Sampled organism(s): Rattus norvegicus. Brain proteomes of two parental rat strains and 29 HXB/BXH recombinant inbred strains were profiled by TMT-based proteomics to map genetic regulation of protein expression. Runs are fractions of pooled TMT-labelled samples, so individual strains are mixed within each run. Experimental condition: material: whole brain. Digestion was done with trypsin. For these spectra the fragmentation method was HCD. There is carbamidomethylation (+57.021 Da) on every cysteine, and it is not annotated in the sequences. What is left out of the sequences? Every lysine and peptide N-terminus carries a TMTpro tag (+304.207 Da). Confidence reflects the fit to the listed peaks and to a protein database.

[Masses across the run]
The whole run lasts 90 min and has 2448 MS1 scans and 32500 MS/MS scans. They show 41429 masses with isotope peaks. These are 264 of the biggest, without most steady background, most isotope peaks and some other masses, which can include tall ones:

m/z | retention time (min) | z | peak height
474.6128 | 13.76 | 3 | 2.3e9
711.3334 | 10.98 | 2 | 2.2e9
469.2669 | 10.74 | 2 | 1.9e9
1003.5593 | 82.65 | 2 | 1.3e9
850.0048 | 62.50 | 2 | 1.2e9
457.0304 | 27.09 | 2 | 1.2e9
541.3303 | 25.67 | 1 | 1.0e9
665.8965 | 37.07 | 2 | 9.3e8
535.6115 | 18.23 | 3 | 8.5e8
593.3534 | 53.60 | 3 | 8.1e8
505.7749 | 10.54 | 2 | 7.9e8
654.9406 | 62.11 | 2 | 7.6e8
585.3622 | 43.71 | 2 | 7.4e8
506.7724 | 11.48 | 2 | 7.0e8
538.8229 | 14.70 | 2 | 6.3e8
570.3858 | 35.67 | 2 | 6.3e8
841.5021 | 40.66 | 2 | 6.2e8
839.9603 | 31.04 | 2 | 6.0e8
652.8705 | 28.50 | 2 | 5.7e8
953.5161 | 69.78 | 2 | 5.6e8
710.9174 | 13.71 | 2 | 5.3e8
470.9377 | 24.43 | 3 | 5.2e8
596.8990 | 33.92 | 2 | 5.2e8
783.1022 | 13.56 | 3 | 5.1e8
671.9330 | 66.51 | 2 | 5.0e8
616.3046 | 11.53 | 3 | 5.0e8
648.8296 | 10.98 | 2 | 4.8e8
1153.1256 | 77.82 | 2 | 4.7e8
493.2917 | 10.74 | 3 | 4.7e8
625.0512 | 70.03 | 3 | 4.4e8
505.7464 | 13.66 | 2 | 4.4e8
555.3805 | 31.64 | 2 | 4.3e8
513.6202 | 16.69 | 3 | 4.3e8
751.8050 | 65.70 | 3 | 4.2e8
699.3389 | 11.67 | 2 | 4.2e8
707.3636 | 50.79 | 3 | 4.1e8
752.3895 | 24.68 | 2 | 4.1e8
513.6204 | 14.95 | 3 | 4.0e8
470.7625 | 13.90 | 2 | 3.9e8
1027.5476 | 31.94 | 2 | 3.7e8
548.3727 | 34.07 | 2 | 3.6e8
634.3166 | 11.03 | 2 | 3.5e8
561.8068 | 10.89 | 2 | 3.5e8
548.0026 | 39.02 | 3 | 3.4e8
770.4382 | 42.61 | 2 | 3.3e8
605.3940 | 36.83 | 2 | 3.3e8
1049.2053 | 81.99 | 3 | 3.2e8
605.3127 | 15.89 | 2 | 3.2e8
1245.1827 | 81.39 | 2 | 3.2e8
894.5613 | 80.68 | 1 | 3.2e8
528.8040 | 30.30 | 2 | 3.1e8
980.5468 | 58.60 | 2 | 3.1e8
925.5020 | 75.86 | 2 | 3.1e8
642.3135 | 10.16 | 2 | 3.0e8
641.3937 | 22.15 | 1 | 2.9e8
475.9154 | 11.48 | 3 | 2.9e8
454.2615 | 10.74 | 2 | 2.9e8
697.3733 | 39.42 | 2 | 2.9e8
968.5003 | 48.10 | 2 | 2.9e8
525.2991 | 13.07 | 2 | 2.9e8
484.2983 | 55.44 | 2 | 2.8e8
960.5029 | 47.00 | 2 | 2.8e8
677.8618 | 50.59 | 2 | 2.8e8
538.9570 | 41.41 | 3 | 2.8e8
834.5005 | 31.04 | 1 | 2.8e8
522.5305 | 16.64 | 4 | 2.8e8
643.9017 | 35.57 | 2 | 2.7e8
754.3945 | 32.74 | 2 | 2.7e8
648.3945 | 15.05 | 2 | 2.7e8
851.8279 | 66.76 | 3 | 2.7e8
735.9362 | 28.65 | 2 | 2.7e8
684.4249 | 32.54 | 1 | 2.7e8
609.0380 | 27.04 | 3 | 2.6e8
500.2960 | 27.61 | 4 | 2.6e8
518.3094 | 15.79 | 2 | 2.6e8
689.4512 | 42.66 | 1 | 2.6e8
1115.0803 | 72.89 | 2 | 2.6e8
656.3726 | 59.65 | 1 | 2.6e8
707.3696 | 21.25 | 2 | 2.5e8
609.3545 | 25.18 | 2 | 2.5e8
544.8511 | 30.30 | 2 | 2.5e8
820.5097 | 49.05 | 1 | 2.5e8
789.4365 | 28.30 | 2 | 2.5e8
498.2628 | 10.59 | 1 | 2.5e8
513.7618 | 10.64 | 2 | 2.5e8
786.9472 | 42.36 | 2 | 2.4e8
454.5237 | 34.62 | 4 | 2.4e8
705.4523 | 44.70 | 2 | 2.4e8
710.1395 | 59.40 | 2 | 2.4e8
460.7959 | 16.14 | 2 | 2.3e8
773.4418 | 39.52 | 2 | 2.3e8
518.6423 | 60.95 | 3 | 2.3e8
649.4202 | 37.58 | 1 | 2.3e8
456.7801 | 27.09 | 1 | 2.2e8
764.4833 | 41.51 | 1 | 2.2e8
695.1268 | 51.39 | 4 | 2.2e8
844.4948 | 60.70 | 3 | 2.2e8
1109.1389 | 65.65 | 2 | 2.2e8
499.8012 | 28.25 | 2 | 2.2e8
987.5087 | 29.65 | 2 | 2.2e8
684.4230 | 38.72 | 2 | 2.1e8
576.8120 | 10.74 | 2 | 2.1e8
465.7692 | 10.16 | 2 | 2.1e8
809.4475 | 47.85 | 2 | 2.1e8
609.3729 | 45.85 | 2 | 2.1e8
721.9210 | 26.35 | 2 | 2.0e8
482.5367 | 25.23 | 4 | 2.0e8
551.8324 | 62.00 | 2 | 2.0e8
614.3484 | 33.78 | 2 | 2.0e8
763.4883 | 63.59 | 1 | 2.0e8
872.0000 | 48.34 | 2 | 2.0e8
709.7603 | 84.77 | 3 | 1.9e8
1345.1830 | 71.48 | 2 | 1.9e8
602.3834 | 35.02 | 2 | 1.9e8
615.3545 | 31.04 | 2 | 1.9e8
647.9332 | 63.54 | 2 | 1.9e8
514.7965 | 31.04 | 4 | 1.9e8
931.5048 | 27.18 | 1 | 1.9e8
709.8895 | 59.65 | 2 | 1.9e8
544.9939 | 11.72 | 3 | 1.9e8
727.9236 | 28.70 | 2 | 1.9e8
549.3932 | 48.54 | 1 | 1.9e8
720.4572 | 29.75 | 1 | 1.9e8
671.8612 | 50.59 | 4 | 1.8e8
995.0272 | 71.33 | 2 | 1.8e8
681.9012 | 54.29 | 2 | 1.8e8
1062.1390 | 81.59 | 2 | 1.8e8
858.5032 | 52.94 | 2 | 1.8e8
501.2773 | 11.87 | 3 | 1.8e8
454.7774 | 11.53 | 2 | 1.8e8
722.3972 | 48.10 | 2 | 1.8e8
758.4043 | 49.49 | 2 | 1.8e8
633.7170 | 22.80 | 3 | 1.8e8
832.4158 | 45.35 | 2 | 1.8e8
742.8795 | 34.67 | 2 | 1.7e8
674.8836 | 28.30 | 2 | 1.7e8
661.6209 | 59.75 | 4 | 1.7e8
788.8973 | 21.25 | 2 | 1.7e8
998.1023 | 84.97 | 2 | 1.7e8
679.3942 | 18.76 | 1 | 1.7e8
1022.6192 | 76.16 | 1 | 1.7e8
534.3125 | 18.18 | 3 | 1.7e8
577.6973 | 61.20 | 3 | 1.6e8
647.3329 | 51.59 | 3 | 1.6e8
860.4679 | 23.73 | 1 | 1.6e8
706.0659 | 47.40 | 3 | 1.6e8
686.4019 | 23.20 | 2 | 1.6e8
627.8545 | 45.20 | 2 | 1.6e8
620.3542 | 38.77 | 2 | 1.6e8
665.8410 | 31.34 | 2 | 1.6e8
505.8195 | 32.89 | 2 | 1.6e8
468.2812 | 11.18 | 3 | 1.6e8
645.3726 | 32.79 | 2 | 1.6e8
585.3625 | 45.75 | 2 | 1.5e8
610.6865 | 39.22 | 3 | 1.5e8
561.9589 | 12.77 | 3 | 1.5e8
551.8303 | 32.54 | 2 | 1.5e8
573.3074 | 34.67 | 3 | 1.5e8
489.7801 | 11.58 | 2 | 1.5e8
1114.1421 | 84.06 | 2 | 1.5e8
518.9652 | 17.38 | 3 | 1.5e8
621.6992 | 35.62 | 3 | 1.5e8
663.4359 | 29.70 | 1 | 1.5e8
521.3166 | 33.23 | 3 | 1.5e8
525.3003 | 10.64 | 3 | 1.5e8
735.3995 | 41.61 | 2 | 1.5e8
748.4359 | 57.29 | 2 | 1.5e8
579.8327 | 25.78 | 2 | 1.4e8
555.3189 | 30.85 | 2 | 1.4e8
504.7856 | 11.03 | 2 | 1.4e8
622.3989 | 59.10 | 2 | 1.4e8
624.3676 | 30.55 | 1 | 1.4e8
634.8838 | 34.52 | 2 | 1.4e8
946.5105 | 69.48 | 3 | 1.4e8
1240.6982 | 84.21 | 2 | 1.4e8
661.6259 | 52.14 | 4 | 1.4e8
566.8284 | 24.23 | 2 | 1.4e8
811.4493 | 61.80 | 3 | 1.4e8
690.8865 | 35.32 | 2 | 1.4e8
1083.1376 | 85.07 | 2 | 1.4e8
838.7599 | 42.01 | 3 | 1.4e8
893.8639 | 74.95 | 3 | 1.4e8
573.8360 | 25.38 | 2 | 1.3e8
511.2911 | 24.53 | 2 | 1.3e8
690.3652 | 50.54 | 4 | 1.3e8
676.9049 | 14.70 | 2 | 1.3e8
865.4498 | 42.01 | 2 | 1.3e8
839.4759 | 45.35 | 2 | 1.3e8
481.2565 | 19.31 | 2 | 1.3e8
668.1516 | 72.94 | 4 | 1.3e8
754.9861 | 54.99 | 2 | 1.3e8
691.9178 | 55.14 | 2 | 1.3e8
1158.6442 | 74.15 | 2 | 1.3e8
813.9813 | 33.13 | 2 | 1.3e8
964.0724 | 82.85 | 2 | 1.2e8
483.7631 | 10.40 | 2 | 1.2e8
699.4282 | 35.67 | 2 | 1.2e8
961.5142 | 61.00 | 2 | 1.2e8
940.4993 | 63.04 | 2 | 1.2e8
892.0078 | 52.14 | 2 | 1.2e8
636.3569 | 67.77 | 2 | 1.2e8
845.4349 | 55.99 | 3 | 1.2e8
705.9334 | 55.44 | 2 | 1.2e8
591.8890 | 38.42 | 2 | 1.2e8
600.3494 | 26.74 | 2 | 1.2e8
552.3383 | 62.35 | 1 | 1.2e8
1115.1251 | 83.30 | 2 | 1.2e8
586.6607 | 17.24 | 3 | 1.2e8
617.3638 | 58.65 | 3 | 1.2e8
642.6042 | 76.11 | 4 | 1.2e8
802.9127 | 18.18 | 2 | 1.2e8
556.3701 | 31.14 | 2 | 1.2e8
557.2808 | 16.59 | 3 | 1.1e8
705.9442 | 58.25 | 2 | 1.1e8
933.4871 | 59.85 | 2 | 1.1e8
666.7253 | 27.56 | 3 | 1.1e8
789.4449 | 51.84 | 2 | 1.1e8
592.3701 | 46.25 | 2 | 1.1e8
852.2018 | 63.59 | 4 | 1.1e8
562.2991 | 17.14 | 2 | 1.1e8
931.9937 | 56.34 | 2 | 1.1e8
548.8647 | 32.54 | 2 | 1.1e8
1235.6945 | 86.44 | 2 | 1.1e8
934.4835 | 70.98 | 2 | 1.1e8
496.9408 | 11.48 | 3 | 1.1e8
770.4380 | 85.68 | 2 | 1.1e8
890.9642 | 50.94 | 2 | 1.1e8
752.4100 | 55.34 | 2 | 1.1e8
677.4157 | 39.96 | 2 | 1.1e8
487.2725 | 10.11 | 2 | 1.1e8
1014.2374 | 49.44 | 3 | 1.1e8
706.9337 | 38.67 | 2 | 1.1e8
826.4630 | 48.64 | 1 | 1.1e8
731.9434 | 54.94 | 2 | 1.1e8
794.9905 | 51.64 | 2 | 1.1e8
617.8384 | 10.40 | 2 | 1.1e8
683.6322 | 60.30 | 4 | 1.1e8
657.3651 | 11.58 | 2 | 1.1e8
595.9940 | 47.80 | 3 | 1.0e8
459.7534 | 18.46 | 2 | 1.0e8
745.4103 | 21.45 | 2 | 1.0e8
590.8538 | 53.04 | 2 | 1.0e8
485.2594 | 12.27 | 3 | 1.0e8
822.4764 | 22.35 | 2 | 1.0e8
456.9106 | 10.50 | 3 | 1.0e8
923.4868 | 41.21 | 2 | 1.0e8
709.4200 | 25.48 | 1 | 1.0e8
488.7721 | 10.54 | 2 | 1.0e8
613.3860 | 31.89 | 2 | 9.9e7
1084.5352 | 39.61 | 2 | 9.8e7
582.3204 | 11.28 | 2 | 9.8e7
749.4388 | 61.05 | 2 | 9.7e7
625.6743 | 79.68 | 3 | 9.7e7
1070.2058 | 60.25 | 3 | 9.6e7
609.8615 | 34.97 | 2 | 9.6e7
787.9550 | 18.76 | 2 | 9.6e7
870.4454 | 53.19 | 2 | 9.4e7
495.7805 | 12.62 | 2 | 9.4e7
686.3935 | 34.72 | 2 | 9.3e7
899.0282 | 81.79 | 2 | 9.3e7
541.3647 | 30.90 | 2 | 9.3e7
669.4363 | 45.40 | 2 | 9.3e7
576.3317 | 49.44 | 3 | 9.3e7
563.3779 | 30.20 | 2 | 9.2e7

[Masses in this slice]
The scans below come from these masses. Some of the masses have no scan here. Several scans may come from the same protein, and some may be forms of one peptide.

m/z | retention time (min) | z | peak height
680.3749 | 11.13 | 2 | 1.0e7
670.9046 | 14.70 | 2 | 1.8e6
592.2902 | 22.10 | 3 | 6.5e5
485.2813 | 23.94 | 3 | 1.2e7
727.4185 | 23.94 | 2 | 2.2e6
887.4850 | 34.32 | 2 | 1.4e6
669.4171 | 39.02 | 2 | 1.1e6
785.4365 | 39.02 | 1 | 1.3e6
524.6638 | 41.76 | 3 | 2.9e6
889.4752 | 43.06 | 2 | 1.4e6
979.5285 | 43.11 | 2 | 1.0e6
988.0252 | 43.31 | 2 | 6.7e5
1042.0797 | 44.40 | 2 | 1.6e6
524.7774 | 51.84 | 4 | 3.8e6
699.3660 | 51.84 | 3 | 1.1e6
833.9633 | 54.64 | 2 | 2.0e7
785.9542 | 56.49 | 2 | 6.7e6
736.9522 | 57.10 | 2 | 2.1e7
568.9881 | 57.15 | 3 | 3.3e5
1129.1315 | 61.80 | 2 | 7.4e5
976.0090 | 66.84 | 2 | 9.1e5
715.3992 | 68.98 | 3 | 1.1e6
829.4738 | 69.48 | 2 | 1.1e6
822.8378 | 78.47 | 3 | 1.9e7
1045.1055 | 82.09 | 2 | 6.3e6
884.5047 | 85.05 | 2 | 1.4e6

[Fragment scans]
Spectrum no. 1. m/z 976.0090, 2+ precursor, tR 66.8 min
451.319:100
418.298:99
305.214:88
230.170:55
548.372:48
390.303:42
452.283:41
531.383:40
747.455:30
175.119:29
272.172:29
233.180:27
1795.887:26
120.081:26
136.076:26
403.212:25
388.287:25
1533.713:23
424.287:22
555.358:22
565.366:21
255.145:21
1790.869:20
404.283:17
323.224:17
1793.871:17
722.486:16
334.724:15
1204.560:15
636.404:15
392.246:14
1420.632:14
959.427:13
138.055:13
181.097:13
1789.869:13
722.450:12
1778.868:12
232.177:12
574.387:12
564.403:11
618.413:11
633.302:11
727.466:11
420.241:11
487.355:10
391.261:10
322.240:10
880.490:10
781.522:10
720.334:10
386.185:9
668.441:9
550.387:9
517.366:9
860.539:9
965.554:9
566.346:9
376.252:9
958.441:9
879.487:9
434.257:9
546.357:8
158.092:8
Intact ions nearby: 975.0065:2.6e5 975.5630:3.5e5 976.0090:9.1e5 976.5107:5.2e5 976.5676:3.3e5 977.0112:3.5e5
Assignments: 175.12 y1, 272.17 y2, 403.21 y3, 633.30 y5, 720.33 y6, 1204.56 y10, 1420.63 y12, 1533.71 y13, 418.30 b1, 531.38 b2, 618.41 b3, 747.46 b4, 860.54 b5, 158.09 y1-NH3, 255.15 y2-NH3, 386.19 y3-NH3, 958.44 y8-H2O, 959.43 y8-NH3, 390.30 a1, 305.21 whole tag
Shortlist:
1. LLSELDQQSTEMPR	0.99
Protein: Double-stranded RNA-binding protein Staufen homolog 1 (Stau1, Q66HP4)

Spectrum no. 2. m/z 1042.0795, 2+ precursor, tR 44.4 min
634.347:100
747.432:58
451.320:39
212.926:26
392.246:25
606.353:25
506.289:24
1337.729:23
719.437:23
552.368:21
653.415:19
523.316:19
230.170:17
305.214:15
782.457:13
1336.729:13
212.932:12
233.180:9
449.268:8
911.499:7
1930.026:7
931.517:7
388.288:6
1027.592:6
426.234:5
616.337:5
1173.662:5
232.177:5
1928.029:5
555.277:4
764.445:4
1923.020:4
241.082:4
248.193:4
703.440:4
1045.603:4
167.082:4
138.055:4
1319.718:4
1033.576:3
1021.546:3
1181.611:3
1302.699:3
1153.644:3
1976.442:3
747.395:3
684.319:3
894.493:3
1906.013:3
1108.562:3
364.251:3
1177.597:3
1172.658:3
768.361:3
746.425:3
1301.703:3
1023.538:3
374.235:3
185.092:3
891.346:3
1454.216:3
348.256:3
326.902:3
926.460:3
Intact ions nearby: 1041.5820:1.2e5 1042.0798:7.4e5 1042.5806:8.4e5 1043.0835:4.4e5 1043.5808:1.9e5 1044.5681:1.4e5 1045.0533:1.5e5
Assignments: 451.32 y1, 552.37 y2, 653.42 y3, 782.46 y4, 911.50 y5, 1336.73 y9, 392.25 b1, 449.27 b2, 506.29 b3, 634.35 b4, 747.43 b5, 931.52 b7, 1172.66 b9, 1301.70 b10, 764.45 y4-H2O, 1021.55 y6-H2O, 616.34 b4-H2O, 364.25 a1, 606.35 a4, 719.44 a5, 1033.58 parent-NH3++, 167.08 int(PS-H2O), 185.09 int(PS), 426.23 int(QLPS), 555.28 int(PSLQE), 684.32 int(PSLQEE), 305.21 whole tag, 1302.70 b10 iso1
Shortlist:
1. SGGQLPSLQEETTK	0.99
Protein: Family with sequence similarity 171, member A1 (Fam171a1, A0ABK0M7I5)

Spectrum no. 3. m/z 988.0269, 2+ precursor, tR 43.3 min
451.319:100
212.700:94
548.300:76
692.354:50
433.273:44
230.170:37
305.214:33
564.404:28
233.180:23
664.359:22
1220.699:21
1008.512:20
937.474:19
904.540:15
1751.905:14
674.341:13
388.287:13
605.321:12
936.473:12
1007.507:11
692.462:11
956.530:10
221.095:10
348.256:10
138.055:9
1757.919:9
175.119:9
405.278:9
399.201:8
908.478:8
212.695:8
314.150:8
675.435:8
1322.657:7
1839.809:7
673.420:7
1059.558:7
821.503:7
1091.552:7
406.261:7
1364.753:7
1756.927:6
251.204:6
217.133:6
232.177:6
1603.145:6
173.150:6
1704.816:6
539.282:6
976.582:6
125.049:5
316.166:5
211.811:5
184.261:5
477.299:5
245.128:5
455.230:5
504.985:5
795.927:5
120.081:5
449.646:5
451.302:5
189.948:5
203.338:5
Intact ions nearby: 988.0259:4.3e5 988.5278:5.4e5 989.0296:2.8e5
Assignments: 451.32 y1, 564.40 y2, 692.46 y3, 821.50 y4, 433.27 b1, 548.30 b2, 605.32 b3, 692.35 b4, 936.47 b6, 1007.51 b7, 675.44 y3-NH3, 904.54 y5-CH4SO, 674.34 b4-H2O, 405.28 a1, 664.36 a4, 908.48 a6, 217.13 int(PF-CO), 245.13 int(PF), 316.17 int(PFA), 120.08 immonium F, 305.21 whole tag
Shortlist:
1. QDGSPFAM(+15.99)EQIK	0.99
Protein: 3-hydroxyisobutyryl-CoA hydrolase, mitochondrial (Hibch, Q5XIE6)

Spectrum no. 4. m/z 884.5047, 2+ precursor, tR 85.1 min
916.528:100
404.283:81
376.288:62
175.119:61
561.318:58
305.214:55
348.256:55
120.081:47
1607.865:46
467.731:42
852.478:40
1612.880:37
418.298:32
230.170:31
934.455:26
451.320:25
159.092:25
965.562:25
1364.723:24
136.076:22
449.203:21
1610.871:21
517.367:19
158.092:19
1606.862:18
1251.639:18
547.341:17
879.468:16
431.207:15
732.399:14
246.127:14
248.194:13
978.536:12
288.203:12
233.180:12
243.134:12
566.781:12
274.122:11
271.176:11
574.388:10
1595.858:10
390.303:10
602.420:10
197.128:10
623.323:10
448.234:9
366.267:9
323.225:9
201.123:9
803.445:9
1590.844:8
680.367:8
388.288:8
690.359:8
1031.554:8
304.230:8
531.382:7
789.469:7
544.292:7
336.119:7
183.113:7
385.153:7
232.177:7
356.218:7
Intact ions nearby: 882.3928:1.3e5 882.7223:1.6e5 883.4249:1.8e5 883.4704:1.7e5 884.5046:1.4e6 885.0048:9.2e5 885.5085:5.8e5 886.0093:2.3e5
Assignments: 175.12 y1, 288.20 y2, 448.23 y3, 561.32 y4, 690.36 y5, 803.45 y6, 916.53 y7, 1031.55 y8, 1251.64 y10, 1364.72 y11, 404.28 b1, 517.37 b2, 574.39 b3, 852.48 b5, 965.56 b6, 158.09 y1-NH3, 271.18 y2-NH3, 431.21 y3-NH3, 544.29 y4-NH3, 376.29 a1, 243.13 int(LE), 246.13 int(LC-CO), 274.12 int(LC), 336.12 int(GYD), 356.22 int(LLE), 449.20 int(LGYD), 136.08 immonium Y, 305.21 whole tag
Shortlist:
1. VLGYDLLELCLR	0.99
Protein: Malonyl-CoA-acyl carrier protein transacylase (Mcat, D3ZPF2)

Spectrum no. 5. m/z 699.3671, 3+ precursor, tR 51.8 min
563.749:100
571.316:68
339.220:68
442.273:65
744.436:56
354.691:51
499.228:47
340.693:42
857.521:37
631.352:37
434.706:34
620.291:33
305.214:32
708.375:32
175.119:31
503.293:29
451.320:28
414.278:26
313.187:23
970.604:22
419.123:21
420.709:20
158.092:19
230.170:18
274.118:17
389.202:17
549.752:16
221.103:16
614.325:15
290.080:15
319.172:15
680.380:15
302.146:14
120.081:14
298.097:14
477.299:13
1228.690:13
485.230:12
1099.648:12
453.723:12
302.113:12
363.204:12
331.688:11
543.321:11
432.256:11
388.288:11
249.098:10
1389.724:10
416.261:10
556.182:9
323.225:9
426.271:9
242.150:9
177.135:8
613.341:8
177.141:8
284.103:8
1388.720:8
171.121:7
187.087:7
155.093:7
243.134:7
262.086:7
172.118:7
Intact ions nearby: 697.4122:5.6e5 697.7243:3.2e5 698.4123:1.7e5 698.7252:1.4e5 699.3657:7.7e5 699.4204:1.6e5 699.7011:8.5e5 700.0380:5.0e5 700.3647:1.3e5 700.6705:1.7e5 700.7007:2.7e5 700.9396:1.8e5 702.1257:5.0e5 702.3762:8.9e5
Assignments: 175.12 y1, 319.17 y3, 432.26 y4, 503.29 y5, 631.35 y6, 744.44 y7, 857.52 y8, 970.60 y9, 1099.65 y10, 1228.69 y11, 1388.72 y12, 442.27 b1, 571.32 b2, 708.38 b3, 354.69 b3++, 434.71 b4++, 499.23 b5++, 563.75 b6++, 620.29 b7++, 158.09 y1-NH3, 302.15 y3-NH3, 613.34 y6-H2O, 614.33 y6-NH3, 414.28 a1, 543.32 a2, 680.38 a3, 242.15 int(IQ), 243.13 int(EL), 262.09 int(CE-CO), 290.08 int(CE), 298.10 int(HC), 313.19 int(IQA), 419.12 int(CEE), 426.27 int(LIQA), 556.18 int(EHCE), 305.21 whole tag, 1389.72 y12 iso1
Shortlist:
1. HEHCEELLIQALSGR	0.99
Protein: ArfGAP with SH3 domain, ankyrin repeat and PH domain 2 (Asap2, A0A8I6GLF1)

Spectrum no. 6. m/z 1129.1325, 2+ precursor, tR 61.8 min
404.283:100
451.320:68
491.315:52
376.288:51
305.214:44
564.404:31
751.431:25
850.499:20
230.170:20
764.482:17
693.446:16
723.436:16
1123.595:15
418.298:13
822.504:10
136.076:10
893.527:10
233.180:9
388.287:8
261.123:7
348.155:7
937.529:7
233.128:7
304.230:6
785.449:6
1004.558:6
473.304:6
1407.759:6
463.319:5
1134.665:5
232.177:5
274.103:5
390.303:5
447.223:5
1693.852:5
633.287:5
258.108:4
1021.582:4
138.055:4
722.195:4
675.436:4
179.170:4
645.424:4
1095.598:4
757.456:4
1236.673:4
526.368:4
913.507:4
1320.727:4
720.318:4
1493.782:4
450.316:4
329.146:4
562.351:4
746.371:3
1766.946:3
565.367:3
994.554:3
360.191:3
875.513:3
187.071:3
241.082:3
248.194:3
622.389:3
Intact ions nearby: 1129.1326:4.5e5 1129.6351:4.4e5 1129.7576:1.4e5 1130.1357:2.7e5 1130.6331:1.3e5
Assignments: 451.32 y1, 564.40 y2, 693.45 y3, 764.48 y4, 893.53 y5, 1021.58 y6, 1134.67 y7, 1320.73 y9, 1407.76 y10, 1766.95 y13, 404.28 b1, 491.32 b2, 751.43 b4, 850.50 b5, 937.53 b6, 994.55 b7, 1123.60 b8, 1236.67 b9, 1493.78 b11, 1693.85 b13, 675.44 y3-H2O, 875.51 y5-H2O, 1004.56 y6-NH3, 473.30 b2-H2O, 376.29 a1, 463.32 a2, 723.44 a4, 822.50 a5, 1095.60 a8, 187.07 int(GE), 233.13 int(PY-CO), 258.11 int(QE), 261.12 int(PY), 274.10 int(SGE), 329.15 int(QEA), 348.16 int(SPY), 360.19 int(PYV), 447.22 int(SPYV), 633.29 int(PYVSGE), 136.08 immonium Y, 305.21 whole tag
Shortlist:
1. VSPYVSGEIQEAEIK	0.99
Protein: Interferon-induced protein 35 (Ifi35, F7FJL7)

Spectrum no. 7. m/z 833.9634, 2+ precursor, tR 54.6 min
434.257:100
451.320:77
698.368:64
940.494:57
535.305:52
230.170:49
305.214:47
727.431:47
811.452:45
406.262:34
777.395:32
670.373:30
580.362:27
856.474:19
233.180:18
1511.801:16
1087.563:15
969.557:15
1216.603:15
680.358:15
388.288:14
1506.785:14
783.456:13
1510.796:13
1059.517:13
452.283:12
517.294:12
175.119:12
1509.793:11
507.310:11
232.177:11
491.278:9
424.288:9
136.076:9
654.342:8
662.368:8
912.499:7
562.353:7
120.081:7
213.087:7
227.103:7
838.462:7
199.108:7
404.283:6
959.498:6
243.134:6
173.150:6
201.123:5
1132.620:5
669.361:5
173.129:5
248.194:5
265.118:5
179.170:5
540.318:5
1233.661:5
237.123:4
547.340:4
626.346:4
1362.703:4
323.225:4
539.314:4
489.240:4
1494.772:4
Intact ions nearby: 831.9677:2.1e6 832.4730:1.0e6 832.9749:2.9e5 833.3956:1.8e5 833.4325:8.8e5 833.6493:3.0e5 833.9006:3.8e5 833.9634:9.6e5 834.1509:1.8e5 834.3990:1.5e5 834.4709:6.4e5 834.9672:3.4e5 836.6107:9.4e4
Assignments: 451.32 y1, 580.36 y2, 727.43 y3, 856.47 y4, 969.56 y5, 1132.62 y6, 1233.66 y7, 434.26 b1, 535.31 b2, 698.37 b3, 811.45 b4, 940.49 b5, 1087.56 b6, 1216.60 b7, 562.35 y2-H2O, 838.46 y4-H2O, 517.29 b2-H2O, 680.36 b3-H2O, 406.26 a1, 507.31 a2, 670.37 a3, 783.46 a4, 912.50 a5, 237.12 int(TY-CO), 243.13 int(LE), 265.12 int(TY), 120.08 immonium F, 136.08 immonium Y, 305.21 whole tag
Shortlist:
1. ETYLEFEK	0.99
Protein: PH and SEC7 domain-containing protein 1 (Psd, Q9ESQ7)

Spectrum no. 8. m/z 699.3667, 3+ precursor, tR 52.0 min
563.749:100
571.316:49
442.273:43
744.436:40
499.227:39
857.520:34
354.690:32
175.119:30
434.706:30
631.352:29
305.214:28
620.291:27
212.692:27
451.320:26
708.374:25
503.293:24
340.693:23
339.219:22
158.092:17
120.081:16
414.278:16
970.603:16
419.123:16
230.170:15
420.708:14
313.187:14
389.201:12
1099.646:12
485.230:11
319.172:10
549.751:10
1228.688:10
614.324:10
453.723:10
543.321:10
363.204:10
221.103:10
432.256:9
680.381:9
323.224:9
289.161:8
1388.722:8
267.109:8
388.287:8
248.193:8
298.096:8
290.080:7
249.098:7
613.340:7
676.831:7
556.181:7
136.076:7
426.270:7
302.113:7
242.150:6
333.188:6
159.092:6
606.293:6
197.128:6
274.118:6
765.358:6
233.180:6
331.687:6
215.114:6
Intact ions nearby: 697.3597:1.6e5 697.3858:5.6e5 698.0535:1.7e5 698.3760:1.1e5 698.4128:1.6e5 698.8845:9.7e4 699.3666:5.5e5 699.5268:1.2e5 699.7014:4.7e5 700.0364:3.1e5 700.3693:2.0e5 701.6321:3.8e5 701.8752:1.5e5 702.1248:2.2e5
The same precursor as scan 5 and at about the same time. The peaks in common include scan 5's y5, y6, y7, y8, y9, y10, y11 and y12.
Assignments: 175.12 y1, 319.17 y3, 432.26 y4, 503.29 y5, 631.35 y6, 744.44 y7, 857.52 y8, 970.60 y9, 1099.65 y10, 1228.69 y11, 1388.72 y12, 442.27 b1, 571.32 b2, 708.37 b3, 354.69 b3++, 434.71 b4++, 499.23 b5++, 563.75 b6++, 620.29 b7++, 676.83 b8++, 158.09 y1-NH3, 215.11 y2-NH3, 613.34 y6-H2O, 614.32 y6-NH3, 414.28 a1, 543.32 a2, 680.38 a3, 242.15 int(IQ), 249.10 int(EH-H2O), 267.11 int(EH), 290.08 int(CE), 298.10 int(HC), 313.19 int(IQA), 419.12 int(CEE), 426.27 int(LIQA), 556.18 int(EHCE), 305.21 whole tag
Shortlist:
1. HEHCEELLIQALSGR	0.99
Protein: ArfGAP with SH3 domain, ankyrin repeat and PH domain 2 (Asap2, A0A8I6GLF1)

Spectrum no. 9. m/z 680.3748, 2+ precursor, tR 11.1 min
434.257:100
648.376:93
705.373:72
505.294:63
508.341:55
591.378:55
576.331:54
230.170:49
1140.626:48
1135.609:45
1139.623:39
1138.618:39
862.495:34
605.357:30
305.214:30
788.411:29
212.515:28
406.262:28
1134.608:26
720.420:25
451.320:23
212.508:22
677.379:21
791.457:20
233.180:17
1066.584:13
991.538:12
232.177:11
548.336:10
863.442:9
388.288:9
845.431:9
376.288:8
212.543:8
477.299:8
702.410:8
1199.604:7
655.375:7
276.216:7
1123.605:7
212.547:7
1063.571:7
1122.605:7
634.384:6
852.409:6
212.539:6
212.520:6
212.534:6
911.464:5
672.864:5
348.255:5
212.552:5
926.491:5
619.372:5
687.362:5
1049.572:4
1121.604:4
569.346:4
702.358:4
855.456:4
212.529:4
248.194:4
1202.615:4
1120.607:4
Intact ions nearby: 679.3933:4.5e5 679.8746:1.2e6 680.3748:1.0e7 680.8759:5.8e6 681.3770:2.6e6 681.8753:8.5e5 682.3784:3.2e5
Assignments: 451.32 y1, 508.34 y2, 655.38 y3, 855.46 y5, 926.49 y6, 434.26 b1, 505.29 b2, 576.33 b3, 705.37 b4, 852.41 b5, 591.38 y3-CH4SO, 720.42 y4-CH4SO, 791.46 y5-CH4SO, 862.50 y6-CH4SO, 687.36 b4-H2O, 788.41 b5-CH4SO, 845.43 b6-CH4SO, 406.26 a1, 477.30 a2, 548.34 a3, 677.38 a4, 648.38 parent-CH4SO++, 305.21 whole tag
Shortlist:
1. EAAEM(+15.99)GK	0.99
Protein: Elongation factor 1-alpha 1 (Eef1a1, P62630) (or a close relative)

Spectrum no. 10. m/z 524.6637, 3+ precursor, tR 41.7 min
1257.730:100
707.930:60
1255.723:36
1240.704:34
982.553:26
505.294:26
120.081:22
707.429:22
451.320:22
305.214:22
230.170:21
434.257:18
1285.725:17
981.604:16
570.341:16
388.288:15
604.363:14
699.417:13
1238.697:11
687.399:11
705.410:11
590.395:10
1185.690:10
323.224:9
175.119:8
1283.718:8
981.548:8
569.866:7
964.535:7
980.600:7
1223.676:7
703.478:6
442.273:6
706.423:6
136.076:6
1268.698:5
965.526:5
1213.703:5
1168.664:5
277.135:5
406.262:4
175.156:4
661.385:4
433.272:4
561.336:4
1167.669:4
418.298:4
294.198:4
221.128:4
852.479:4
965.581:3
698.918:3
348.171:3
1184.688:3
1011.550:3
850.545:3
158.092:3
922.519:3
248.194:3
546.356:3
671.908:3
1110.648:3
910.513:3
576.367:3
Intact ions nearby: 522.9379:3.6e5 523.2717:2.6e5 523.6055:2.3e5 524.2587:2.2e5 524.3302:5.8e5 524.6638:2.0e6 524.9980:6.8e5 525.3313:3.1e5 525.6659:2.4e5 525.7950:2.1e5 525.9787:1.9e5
Assignments: 451.32 y1, 569.87 y7++, 434.26 b1, 505.29 b2, 604.36 b3, 705.41 b4, 852.48 b5, 561.34 b7++, 590.40 y2-NH3, 703.48 y3-NH3, 850.55 y4-NH3, 687.40 b4-H2O, 406.26 a1, 576.37 a3, 120.08 immonium F, 305.21 whole tag
Shortlist:
1. EAVTFLRK	0.99
Protein: Dihydrolipoyllysine-residue succinyltransferase component of 2-oxoglutarate dehydrogenase complex, mitochondrial (Dlst, Q01205)

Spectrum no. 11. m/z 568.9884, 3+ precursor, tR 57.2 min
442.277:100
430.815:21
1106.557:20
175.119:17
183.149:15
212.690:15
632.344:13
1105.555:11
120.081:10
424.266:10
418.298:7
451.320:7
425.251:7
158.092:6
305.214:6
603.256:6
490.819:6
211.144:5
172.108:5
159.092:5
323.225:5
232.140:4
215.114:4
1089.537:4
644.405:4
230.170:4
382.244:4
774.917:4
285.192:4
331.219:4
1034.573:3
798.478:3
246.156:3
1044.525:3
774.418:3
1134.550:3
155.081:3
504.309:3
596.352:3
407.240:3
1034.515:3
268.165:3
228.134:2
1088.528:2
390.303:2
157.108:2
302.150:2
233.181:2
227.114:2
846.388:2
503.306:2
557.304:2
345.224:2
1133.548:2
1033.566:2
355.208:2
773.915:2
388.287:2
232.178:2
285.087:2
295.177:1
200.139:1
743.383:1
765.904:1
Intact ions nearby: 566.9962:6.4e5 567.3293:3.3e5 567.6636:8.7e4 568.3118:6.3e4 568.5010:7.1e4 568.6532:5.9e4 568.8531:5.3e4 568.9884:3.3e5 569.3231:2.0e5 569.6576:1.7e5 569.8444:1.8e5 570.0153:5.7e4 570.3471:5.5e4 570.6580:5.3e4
Assignments: 175.12 y1, 232.14 y2, 345.22 y3, 442.28 y4, 557.30 y5, 743.38 y6, 1044.53 y9, 418.30 b1, 331.22 b3++, 632.34 b8++, 157.11 y1-H2O, 158.09 y1-NH3, 215.11 y2-NH3, 424.27 y4-H2O, 425.25 y4-NH3, 644.41 b3-NH3, 798.48 b5-NH3, 390.30 a1, 155.08 int(PG), 183.15 int(PI-CO), 211.14 int(PI), 268.17 int(PIG), 302.15 int(PGF), 603.26 int(PGFWD), 120.08 immonium F, 159.09 immonium W, 305.21 whole tag
Shortlist:
1. LSRPGFWDPIGR	0.99
Protein: Acyl-CoA-binding domain-containing protein 5 (Acbd5, A0FKI7)

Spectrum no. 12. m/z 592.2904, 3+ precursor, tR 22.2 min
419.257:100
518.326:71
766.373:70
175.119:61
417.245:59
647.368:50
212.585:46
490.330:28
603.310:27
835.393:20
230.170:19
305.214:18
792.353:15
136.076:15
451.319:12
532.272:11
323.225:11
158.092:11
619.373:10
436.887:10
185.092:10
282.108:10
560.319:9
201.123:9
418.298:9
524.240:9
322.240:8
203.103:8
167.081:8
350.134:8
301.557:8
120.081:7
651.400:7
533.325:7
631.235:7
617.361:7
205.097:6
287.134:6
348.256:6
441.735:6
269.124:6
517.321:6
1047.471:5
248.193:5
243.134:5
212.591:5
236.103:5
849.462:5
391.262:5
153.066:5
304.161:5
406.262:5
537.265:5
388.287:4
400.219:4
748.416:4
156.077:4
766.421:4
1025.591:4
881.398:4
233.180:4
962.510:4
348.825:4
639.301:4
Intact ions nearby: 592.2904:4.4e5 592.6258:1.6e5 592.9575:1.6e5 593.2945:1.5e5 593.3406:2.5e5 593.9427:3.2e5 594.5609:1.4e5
Assignments: 175.12 y1, 304.16 y2, 417.25 y3, 532.27 y4, 603.31 y5, 766.37 y6, 419.26 b1, 518.33 b2, 647.37 b3, 748.42 b4, 158.09 y1-NH3, 287.13 y2-NH3, 400.22 y3-NH3, 391.26 a1, 490.33 a2, 619.37 a3, 243.13 int(IE), 350.13 int(YAD), 136.08 immonium Y, 305.21 whole tag
Shortlist:
1. NVETM(+15.99)NYADIER	0.99
Protein: Dihydrolipoyllysine-residue succinyltransferase component of 2-oxoglutarate dehydrogenase complex, mitochondrial (Dlst, Q01205)

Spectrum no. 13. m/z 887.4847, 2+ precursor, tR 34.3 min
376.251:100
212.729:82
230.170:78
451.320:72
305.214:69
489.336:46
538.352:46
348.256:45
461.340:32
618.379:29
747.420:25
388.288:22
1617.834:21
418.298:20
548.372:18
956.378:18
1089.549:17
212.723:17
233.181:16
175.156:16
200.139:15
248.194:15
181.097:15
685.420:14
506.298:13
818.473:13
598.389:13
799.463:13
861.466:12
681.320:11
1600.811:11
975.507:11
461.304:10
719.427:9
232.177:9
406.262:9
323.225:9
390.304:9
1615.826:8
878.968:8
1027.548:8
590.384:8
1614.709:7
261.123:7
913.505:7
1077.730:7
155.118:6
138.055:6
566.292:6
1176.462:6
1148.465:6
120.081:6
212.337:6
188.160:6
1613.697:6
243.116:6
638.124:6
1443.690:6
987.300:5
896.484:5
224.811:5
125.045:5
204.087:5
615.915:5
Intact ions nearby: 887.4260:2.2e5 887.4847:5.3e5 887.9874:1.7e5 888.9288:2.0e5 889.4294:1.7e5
Assignments: 451.32 y1, 538.35 y2, 685.42 y3, 799.46 y4, 913.51 y5, 1027.55 y6, 376.25 b1, 489.34 b2, 618.38 b3, 747.42 b4, 861.47 b5, 975.51 b6, 1089.55 b7, 896.48 y5-NH3, 348.26 a1, 461.34 a2, 590.38 a3, 719.43 a4, 878.97 parent-NH3++, 120.08 immonium F, 305.21 whole tag
Shortlist:
1. AIEENNNFSK	0.55
2. ALEENNNFSK	0.40
The sequence fits with Ile and with Leu.
Protein: Stathmin (Stmn1, P13668) (or a close relative)

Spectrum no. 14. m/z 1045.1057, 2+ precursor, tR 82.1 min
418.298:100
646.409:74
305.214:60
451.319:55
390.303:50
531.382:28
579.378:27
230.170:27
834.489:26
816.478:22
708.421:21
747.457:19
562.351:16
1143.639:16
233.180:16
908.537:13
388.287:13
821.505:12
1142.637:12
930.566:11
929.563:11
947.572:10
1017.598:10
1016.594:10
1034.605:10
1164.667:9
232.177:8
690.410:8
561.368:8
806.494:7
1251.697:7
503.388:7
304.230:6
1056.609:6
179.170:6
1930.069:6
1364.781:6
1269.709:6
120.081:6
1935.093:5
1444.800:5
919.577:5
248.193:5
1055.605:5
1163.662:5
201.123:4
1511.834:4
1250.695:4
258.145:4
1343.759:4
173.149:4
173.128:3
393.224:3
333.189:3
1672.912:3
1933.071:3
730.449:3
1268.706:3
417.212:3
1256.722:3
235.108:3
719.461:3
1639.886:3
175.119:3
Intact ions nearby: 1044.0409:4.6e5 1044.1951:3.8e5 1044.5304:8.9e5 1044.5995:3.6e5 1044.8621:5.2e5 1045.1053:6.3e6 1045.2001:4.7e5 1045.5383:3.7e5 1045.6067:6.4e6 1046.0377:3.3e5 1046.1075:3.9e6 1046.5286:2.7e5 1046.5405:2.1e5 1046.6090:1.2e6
Assignments: 451.32 y1, 579.38 y2, 708.42 y3, 821.51 y4, 908.54 y5, 1055.61 y6, 1142.64 y7, 418.30 b1, 531.38 b2, 646.41 b3, 747.46 b4, 834.49 b5, 947.57 b6, 1034.61 b7, 1268.71 b9, 561.37 y2-H2O, 562.35 y2-NH3, 690.41 y3-H2O, 816.48 b5-H2O, 929.56 b6-H2O, 1016.59 b7-H2O, 1163.66 b8-H2O, 1250.70 b9-H2O, 390.30 a1, 503.39 a2, 719.46 a4, 806.49 a5, 919.58 a6, 173.13 int(SI-CO), 201.12 int(SI), 235.11 int(SF), 120.08 immonium F, 305.21 whole tag, 930.57 b6-H2O iso1, 1017.60 b7-H2O iso1, 1143.64 y7 iso1
Shortlist:
1. LLDTSISFSLEQK	0.99
Protein: ER membrane protein complex subunit 1 (Emc1, A0A8I5ZYA8)

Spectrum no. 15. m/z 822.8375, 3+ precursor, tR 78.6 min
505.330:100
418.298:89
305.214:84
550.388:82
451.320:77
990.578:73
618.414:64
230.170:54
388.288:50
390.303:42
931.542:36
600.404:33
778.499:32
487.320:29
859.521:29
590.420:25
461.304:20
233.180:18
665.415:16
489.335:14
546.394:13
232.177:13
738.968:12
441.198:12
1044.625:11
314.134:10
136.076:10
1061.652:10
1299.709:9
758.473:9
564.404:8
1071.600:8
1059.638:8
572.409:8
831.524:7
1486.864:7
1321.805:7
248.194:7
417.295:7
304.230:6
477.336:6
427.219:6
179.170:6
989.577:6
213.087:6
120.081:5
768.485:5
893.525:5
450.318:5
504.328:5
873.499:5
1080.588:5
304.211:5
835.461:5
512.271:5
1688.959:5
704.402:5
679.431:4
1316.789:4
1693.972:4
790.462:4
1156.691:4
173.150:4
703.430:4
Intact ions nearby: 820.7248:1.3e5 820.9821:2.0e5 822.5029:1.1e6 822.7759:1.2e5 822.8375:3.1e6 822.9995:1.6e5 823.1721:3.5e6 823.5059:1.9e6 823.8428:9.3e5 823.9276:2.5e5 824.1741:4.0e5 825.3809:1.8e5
Assignments: 451.32 y1, 550.39 y2, 665.42 y3, 778.50 y4, 893.53 y5, 990.58 y6, 768.49 y8++, 418.30 b1, 505.33 b2, 618.41 b3, 931.54 b6, 1044.63 b7, 738.97 b8++, 703.43 y7-NH3++, 487.32 b2-H2O, 600.40 b3-H2O, 390.30 a1, 477.34 a2, 590.42 a3, 213.09 int(PD), 314.13 int(PTD), 427.22 int(LPTD), 441.20 int(PDLD), 546.39 int(LK), 758.47 int(DLKP), 859.52 int(PTDLK), 305.21 whole tag
Shortlist:
1. LSLPTDLKPDLDVK	0.99
Protein: Syntaxin-binding protein 5 (Stxbp5, Q9WU70)

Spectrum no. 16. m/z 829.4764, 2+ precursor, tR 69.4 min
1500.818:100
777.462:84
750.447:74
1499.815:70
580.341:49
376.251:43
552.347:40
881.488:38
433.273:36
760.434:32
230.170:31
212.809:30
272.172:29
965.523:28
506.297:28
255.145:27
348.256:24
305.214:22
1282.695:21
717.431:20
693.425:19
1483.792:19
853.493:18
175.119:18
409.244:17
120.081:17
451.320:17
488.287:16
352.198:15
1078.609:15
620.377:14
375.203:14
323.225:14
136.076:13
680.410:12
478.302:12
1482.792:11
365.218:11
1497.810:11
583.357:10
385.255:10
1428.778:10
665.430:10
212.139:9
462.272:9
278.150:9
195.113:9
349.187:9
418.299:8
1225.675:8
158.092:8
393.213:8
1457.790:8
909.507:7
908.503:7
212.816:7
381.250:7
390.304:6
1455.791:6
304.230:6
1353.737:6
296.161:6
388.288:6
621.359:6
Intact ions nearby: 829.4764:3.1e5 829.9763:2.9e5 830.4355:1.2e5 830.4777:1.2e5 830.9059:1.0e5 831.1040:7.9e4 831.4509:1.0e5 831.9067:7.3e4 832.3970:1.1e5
Assignments: 175.12 y1, 272.17 y2, 385.26 y3, 583.36 y5, 680.41 y6, 777.46 y7, 908.50 y8, 965.52 y9, 1078.61 y10, 1225.68 y11, 1282.70 y12, 376.25 b1, 433.27 b2, 580.34 b3, 693.43 b4, 750.45 b5, 881.49 b6, 158.09 y1-NH3, 255.15 y2-NH3, 760.43 y7-NH3, 348.26 a1, 552.35 a3, 665.43 a4, 853.49 a6, 195.11 int(PP), 278.15 int(PPT-H2O), 296.16 int(PPT), 375.20 int(GFIG), 393.21 int(PPPT), 409.24 int(PPTL), 506.30 int(PPPTL), 120.08 immonium F, 305.21 whole tag, 909.51 y8 iso1
Shortlist:
1. AGFIGMPPPTLPR	0.99
Protein: Rho guanine nucleotide exchange factor 2 (Arhgef2, Q5FVC2)

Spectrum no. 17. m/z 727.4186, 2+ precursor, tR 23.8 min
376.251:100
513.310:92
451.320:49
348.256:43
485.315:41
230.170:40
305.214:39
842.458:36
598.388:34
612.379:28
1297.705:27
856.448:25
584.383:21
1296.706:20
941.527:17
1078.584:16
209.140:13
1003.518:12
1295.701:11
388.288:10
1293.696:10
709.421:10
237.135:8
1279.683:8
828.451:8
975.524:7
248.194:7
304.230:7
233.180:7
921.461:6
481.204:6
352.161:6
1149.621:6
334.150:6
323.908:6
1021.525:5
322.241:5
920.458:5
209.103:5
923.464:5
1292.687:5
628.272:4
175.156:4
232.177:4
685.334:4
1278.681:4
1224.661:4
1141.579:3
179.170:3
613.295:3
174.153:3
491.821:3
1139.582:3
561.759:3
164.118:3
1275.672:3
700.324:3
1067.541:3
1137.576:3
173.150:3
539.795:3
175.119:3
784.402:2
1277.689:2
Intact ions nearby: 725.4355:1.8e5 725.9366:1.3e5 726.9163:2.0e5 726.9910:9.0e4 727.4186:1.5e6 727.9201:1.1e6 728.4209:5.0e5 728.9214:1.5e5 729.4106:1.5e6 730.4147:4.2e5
Assignments: 451.32 y1, 598.39 y2, 842.46 y4, 941.53 y5, 1078.58 y6, 539.80 y6++, 376.25 b1, 513.31 b2, 612.38 b3, 856.45 b5, 1003.52 b6, 709.42 y3-H2O, 348.26 a1, 485.32 a2, 584.38 a3, 828.45 a5, 975.52 a6, 209.14 int(HV-CO), 237.14 int(HV), 352.16 int(HVD), 481.20 int(HVDE), 305.21 whole tag
Shortlist:
1. AHVDEFK	0.90
Protein: UTP--glucose-1-phosphate uridylyltransferase (Ugp2, A0A9K3Y8H8)

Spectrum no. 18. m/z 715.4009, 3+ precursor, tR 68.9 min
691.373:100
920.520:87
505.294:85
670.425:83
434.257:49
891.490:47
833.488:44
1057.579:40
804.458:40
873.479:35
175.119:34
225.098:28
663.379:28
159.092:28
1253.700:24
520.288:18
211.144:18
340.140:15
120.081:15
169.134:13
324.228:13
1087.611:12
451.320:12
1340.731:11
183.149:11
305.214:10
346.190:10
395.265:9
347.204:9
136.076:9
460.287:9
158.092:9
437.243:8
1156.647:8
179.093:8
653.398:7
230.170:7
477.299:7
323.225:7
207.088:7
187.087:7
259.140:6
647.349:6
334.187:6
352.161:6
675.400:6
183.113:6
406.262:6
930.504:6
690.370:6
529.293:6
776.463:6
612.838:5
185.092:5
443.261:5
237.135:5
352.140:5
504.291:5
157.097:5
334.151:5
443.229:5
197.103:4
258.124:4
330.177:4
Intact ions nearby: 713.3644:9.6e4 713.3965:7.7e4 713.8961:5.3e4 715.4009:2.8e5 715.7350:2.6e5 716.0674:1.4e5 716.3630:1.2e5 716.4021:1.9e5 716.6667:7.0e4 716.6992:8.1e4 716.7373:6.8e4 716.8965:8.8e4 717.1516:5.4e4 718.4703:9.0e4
Assignments: 175.12 y1, 347.20 y3, 460.29 y4, 670.43 y6, 833.49 y7, 920.52 y8, 1057.58 y9, 529.29 y9++, 1156.65 y10, 1253.70 y11, 1340.73 y12, 434.26 b1, 505.29 b2, 691.37 b3, 804.46 b4, 891.49 b5, 1087.61 b7, 612.84 b8++, 158.09 y1-NH3, 259.14 y2-NH3, 330.18 y3-NH3, 443.26 y4-NH3, 653.40 y6-NH3, 520.29 y9-H2O++, 873.48 b5-H2O, 647.35 b9-H2O++, 406.26 a1, 477.30 a2, 663.38 a3, 776.46 a4, 157.10 int(SP-CO), 183.15 int(PL-CO), 185.09 int(SP), 197.10 int(HS-CO), 207.09 int(HS-H2O), 211.14 int(PL), 225.10 int(HS), 237.14 int(VH), 258.12 int(AW), 324.23 int(PLL), 334.19 int(PVH), 395.27 int(PLLA), 136.08 immonium Y, 159.09 immonium W, 305.21 whole tag
Shortlist:
1. EAWLSPVHSYPLLATR	0.99
Protein: Beta-1-syntrophin (Sntb1, A6HRH8)

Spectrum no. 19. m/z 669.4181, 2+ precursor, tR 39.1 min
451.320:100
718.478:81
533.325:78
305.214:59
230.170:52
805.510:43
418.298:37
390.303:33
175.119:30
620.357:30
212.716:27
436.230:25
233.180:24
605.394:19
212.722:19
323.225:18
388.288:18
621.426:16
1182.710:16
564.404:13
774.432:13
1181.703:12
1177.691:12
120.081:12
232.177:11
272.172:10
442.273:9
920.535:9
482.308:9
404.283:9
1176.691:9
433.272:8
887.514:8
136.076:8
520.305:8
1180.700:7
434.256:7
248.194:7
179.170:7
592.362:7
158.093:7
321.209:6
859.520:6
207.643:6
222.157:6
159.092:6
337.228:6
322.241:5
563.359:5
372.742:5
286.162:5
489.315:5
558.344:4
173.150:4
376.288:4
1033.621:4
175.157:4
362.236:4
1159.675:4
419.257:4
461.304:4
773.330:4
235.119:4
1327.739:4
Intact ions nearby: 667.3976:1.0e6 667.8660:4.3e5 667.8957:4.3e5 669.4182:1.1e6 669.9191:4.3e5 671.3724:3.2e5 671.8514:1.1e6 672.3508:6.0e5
Assignments: 451.32 y1, 564.40 y2, 621.43 y3, 718.48 y4, 805.51 y5, 920.54 y6, 418.30 b1, 533.33 b2, 620.36 b3, 774.43 b5, 887.51 b6, 390.30 a1, 592.36 a3, 859.52 a6, 305.21 whole tag
Shortlist:
1. IDSPGLK	0.99
Protein: Tight junction protein ZO-1 (Tjp1, A0A0G2K2P5)

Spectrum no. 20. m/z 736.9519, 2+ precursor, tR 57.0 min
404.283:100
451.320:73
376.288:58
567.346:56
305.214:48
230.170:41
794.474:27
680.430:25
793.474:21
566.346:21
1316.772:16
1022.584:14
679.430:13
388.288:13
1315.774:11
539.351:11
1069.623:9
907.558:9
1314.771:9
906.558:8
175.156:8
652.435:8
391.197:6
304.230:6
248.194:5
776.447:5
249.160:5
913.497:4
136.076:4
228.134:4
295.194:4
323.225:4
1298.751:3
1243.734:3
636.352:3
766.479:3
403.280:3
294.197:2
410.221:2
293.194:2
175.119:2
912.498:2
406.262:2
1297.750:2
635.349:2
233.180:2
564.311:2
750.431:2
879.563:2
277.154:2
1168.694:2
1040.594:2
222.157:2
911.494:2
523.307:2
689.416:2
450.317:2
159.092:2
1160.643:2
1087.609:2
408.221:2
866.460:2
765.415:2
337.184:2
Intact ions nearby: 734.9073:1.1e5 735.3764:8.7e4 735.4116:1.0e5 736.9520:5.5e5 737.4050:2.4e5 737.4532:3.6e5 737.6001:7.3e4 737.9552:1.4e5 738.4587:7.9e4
Assignments: 451.32 y1, 566.35 y2, 679.43 y3, 793.47 y4, 906.56 y5, 1069.62 y6, 404.28 b1, 567.35 b2, 680.43 b3, 794.47 b4, 907.56 b5, 1022.58 b6, 376.29 a1, 539.35 a2, 652.44 a3, 766.48 a4, 879.56 a5, 228.13 int(IN), 249.16 int(YI-CO), 277.15 int(YI), 391.20 int(YIN), 136.08 immonium Y, 305.21 whole tag
Shortlist:
1. VYINLDK	0.99
Protein: NADH dehydrogenase [ubiquinone] iron-sulfur protein 6, mitochondrial (Ndufs6, P52504)

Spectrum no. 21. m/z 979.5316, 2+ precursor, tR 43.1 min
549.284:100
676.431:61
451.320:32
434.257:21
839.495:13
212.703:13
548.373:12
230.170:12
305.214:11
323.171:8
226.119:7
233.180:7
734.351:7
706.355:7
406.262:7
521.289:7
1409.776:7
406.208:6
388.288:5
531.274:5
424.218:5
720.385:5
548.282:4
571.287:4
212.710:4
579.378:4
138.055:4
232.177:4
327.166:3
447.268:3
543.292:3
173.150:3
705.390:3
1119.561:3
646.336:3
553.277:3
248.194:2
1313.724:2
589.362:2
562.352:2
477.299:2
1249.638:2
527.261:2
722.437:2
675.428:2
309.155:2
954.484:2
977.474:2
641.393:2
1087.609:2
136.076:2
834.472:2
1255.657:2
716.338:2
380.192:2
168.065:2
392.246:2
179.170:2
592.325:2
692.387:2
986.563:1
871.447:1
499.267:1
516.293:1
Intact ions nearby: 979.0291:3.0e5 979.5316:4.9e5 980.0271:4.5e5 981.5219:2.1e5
Assignments: 451.32 y1, 579.38 y2, 676.43 y3, 839.50 y4, 986.56 y5, 1087.61 y6, 1409.78 y9, 705.39 y9++, 434.26 b1, 549.28 b2, 646.34 b3, 871.45 b5, 1119.56 b7, 562.35 y2-NH3, 531.27 b2-H2O, 954.48 b6-H2O, 406.26 a1, 521.29 a2, 226.12 int(PQ), 309.16 int(PQT-H2O), 323.17 int(PPQ), 327.17 int(PQT), 424.22 int(PPQT), 571.29 int(PPQTF), 734.35 int(PPQTFY), 136.08 immonium Y, 305.21 whole tag
Shortlist:
1. EDPPQTFYPQK	0.99
Protein: Tight junction protein ZO-1 (Tjp1, A0A0G2K2P5)

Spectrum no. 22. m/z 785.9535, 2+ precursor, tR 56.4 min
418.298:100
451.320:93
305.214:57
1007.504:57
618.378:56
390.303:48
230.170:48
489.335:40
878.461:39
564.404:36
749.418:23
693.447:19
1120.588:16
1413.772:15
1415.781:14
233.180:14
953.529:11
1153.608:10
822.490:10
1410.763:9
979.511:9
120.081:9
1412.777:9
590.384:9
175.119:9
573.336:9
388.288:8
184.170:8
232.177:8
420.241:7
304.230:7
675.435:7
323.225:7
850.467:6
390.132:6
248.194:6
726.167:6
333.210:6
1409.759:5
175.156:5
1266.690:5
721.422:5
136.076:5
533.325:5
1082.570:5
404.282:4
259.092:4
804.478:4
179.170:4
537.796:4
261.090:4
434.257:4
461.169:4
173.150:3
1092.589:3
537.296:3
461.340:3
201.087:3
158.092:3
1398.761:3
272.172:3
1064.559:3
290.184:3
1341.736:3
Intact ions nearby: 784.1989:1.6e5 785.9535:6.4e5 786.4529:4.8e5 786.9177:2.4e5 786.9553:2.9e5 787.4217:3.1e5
Assignments: 451.32 y1, 564.40 y2, 693.45 y3, 822.49 y4, 953.53 y5, 1082.57 y6, 1153.61 y7, 418.30 b1, 489.34 b2, 618.38 b3, 749.42 b4, 878.46 b5, 1007.50 b6, 1120.59 b7, 675.44 y3-H2O, 804.48 y4-H2O, 1064.56 y6-H2O, 390.30 a1, 461.34 a2, 590.38 a3, 721.42 a4, 850.47 a5, 979.51 a6, 1092.59 a7, 201.09 int(AE), 259.09 int(EE), 261.09 int(EM), 390.13 int(EME), 461.17 int(AEME), 305.21 whole tag
Shortlist:
1. LAEMEEIK	0.99
Protein: Early endosome antigen 1 (Eea1, A0A8I6AIN6)

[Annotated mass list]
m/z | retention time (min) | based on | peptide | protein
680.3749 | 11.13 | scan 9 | EAAEM(+15.99)GK | Eef1a1 (or a close relative)
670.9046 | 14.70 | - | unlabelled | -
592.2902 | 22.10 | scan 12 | NVETM(+15.99)NYADIER | Dlst
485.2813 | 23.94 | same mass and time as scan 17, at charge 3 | AHVDEFK | Ugp2
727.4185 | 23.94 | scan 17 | AHVDEFK | Ugp2
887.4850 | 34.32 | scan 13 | AIEENNNFSK (I or L uncertain) | Stmn1 (or a close relative)
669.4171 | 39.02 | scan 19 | IDSPGLK | Tjp1
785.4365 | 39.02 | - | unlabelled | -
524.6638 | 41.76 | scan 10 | EAVTFLRK | Dlst
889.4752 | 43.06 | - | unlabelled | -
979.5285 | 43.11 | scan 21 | EDPPQTFYPQK | Tjp1
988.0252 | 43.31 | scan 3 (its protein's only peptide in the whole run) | QDGSPFAM(+15.99)EQIK | Hibch (rests on one peptide)
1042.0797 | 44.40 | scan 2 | SGGQLPSLQEETTK | Fam171a1
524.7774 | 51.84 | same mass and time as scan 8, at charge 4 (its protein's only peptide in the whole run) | HEHCEELLIQALSGR | Asap2 (rests on one peptide)
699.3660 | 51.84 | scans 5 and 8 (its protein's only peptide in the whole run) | HEHCEELLIQALSGR | Asap2 (rests on one peptide)
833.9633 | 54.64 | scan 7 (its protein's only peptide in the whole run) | ETYLEFEK | Psd (rests on one peptide)
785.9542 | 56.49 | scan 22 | LAEMEEIK | Eea1
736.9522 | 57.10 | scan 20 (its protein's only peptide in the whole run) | VYINLDK | Ndufs6 (rests on one peptide)
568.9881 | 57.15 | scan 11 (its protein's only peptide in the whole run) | LSRPGFWDPIGR | Acbd5 (rests on one peptide)
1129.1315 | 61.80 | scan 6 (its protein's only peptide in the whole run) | VSPYVSGEIQEAEIK | Ifi35 (rests on one peptide)
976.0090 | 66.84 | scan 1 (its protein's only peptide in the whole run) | LLSELDQQSTEMPR | Stau1 (rests on one peptide)
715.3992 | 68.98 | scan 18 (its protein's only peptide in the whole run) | EAWLSPVHSYPLLATR | Sntb1 (rests on one peptide)
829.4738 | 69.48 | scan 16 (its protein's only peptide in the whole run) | AGFIGMPPPTLPR | Arhgef2 (rests on one peptide)
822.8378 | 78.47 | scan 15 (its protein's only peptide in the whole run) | LSLPTDLKPDLDVK | Stxbp5 (rests on one peptide)
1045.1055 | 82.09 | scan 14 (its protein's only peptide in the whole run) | LLDTSISFSLEQK | Emc1 (rests on one peptide)
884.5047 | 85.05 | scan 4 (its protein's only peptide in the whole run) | VLGYDLLELCLR | Mcat (rests on one peptide)

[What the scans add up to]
- Scans 10 and 12: 2 peptides of Dihydrolipoyllysine-residue succinyltransferase component of 2-oxoglutarate dehydrogenase complex, mitochondrial (Dlst, Q01205). These scans cover residues 335-346 and 432-439 of its 454 residues.
- Scans 19 and 21: 2 peptides of Tight junction protein ZO-1 (Tjp1, A0A0G2K2P5). These scans cover residues 910-916 and 1489-1499 of its 1765 residues.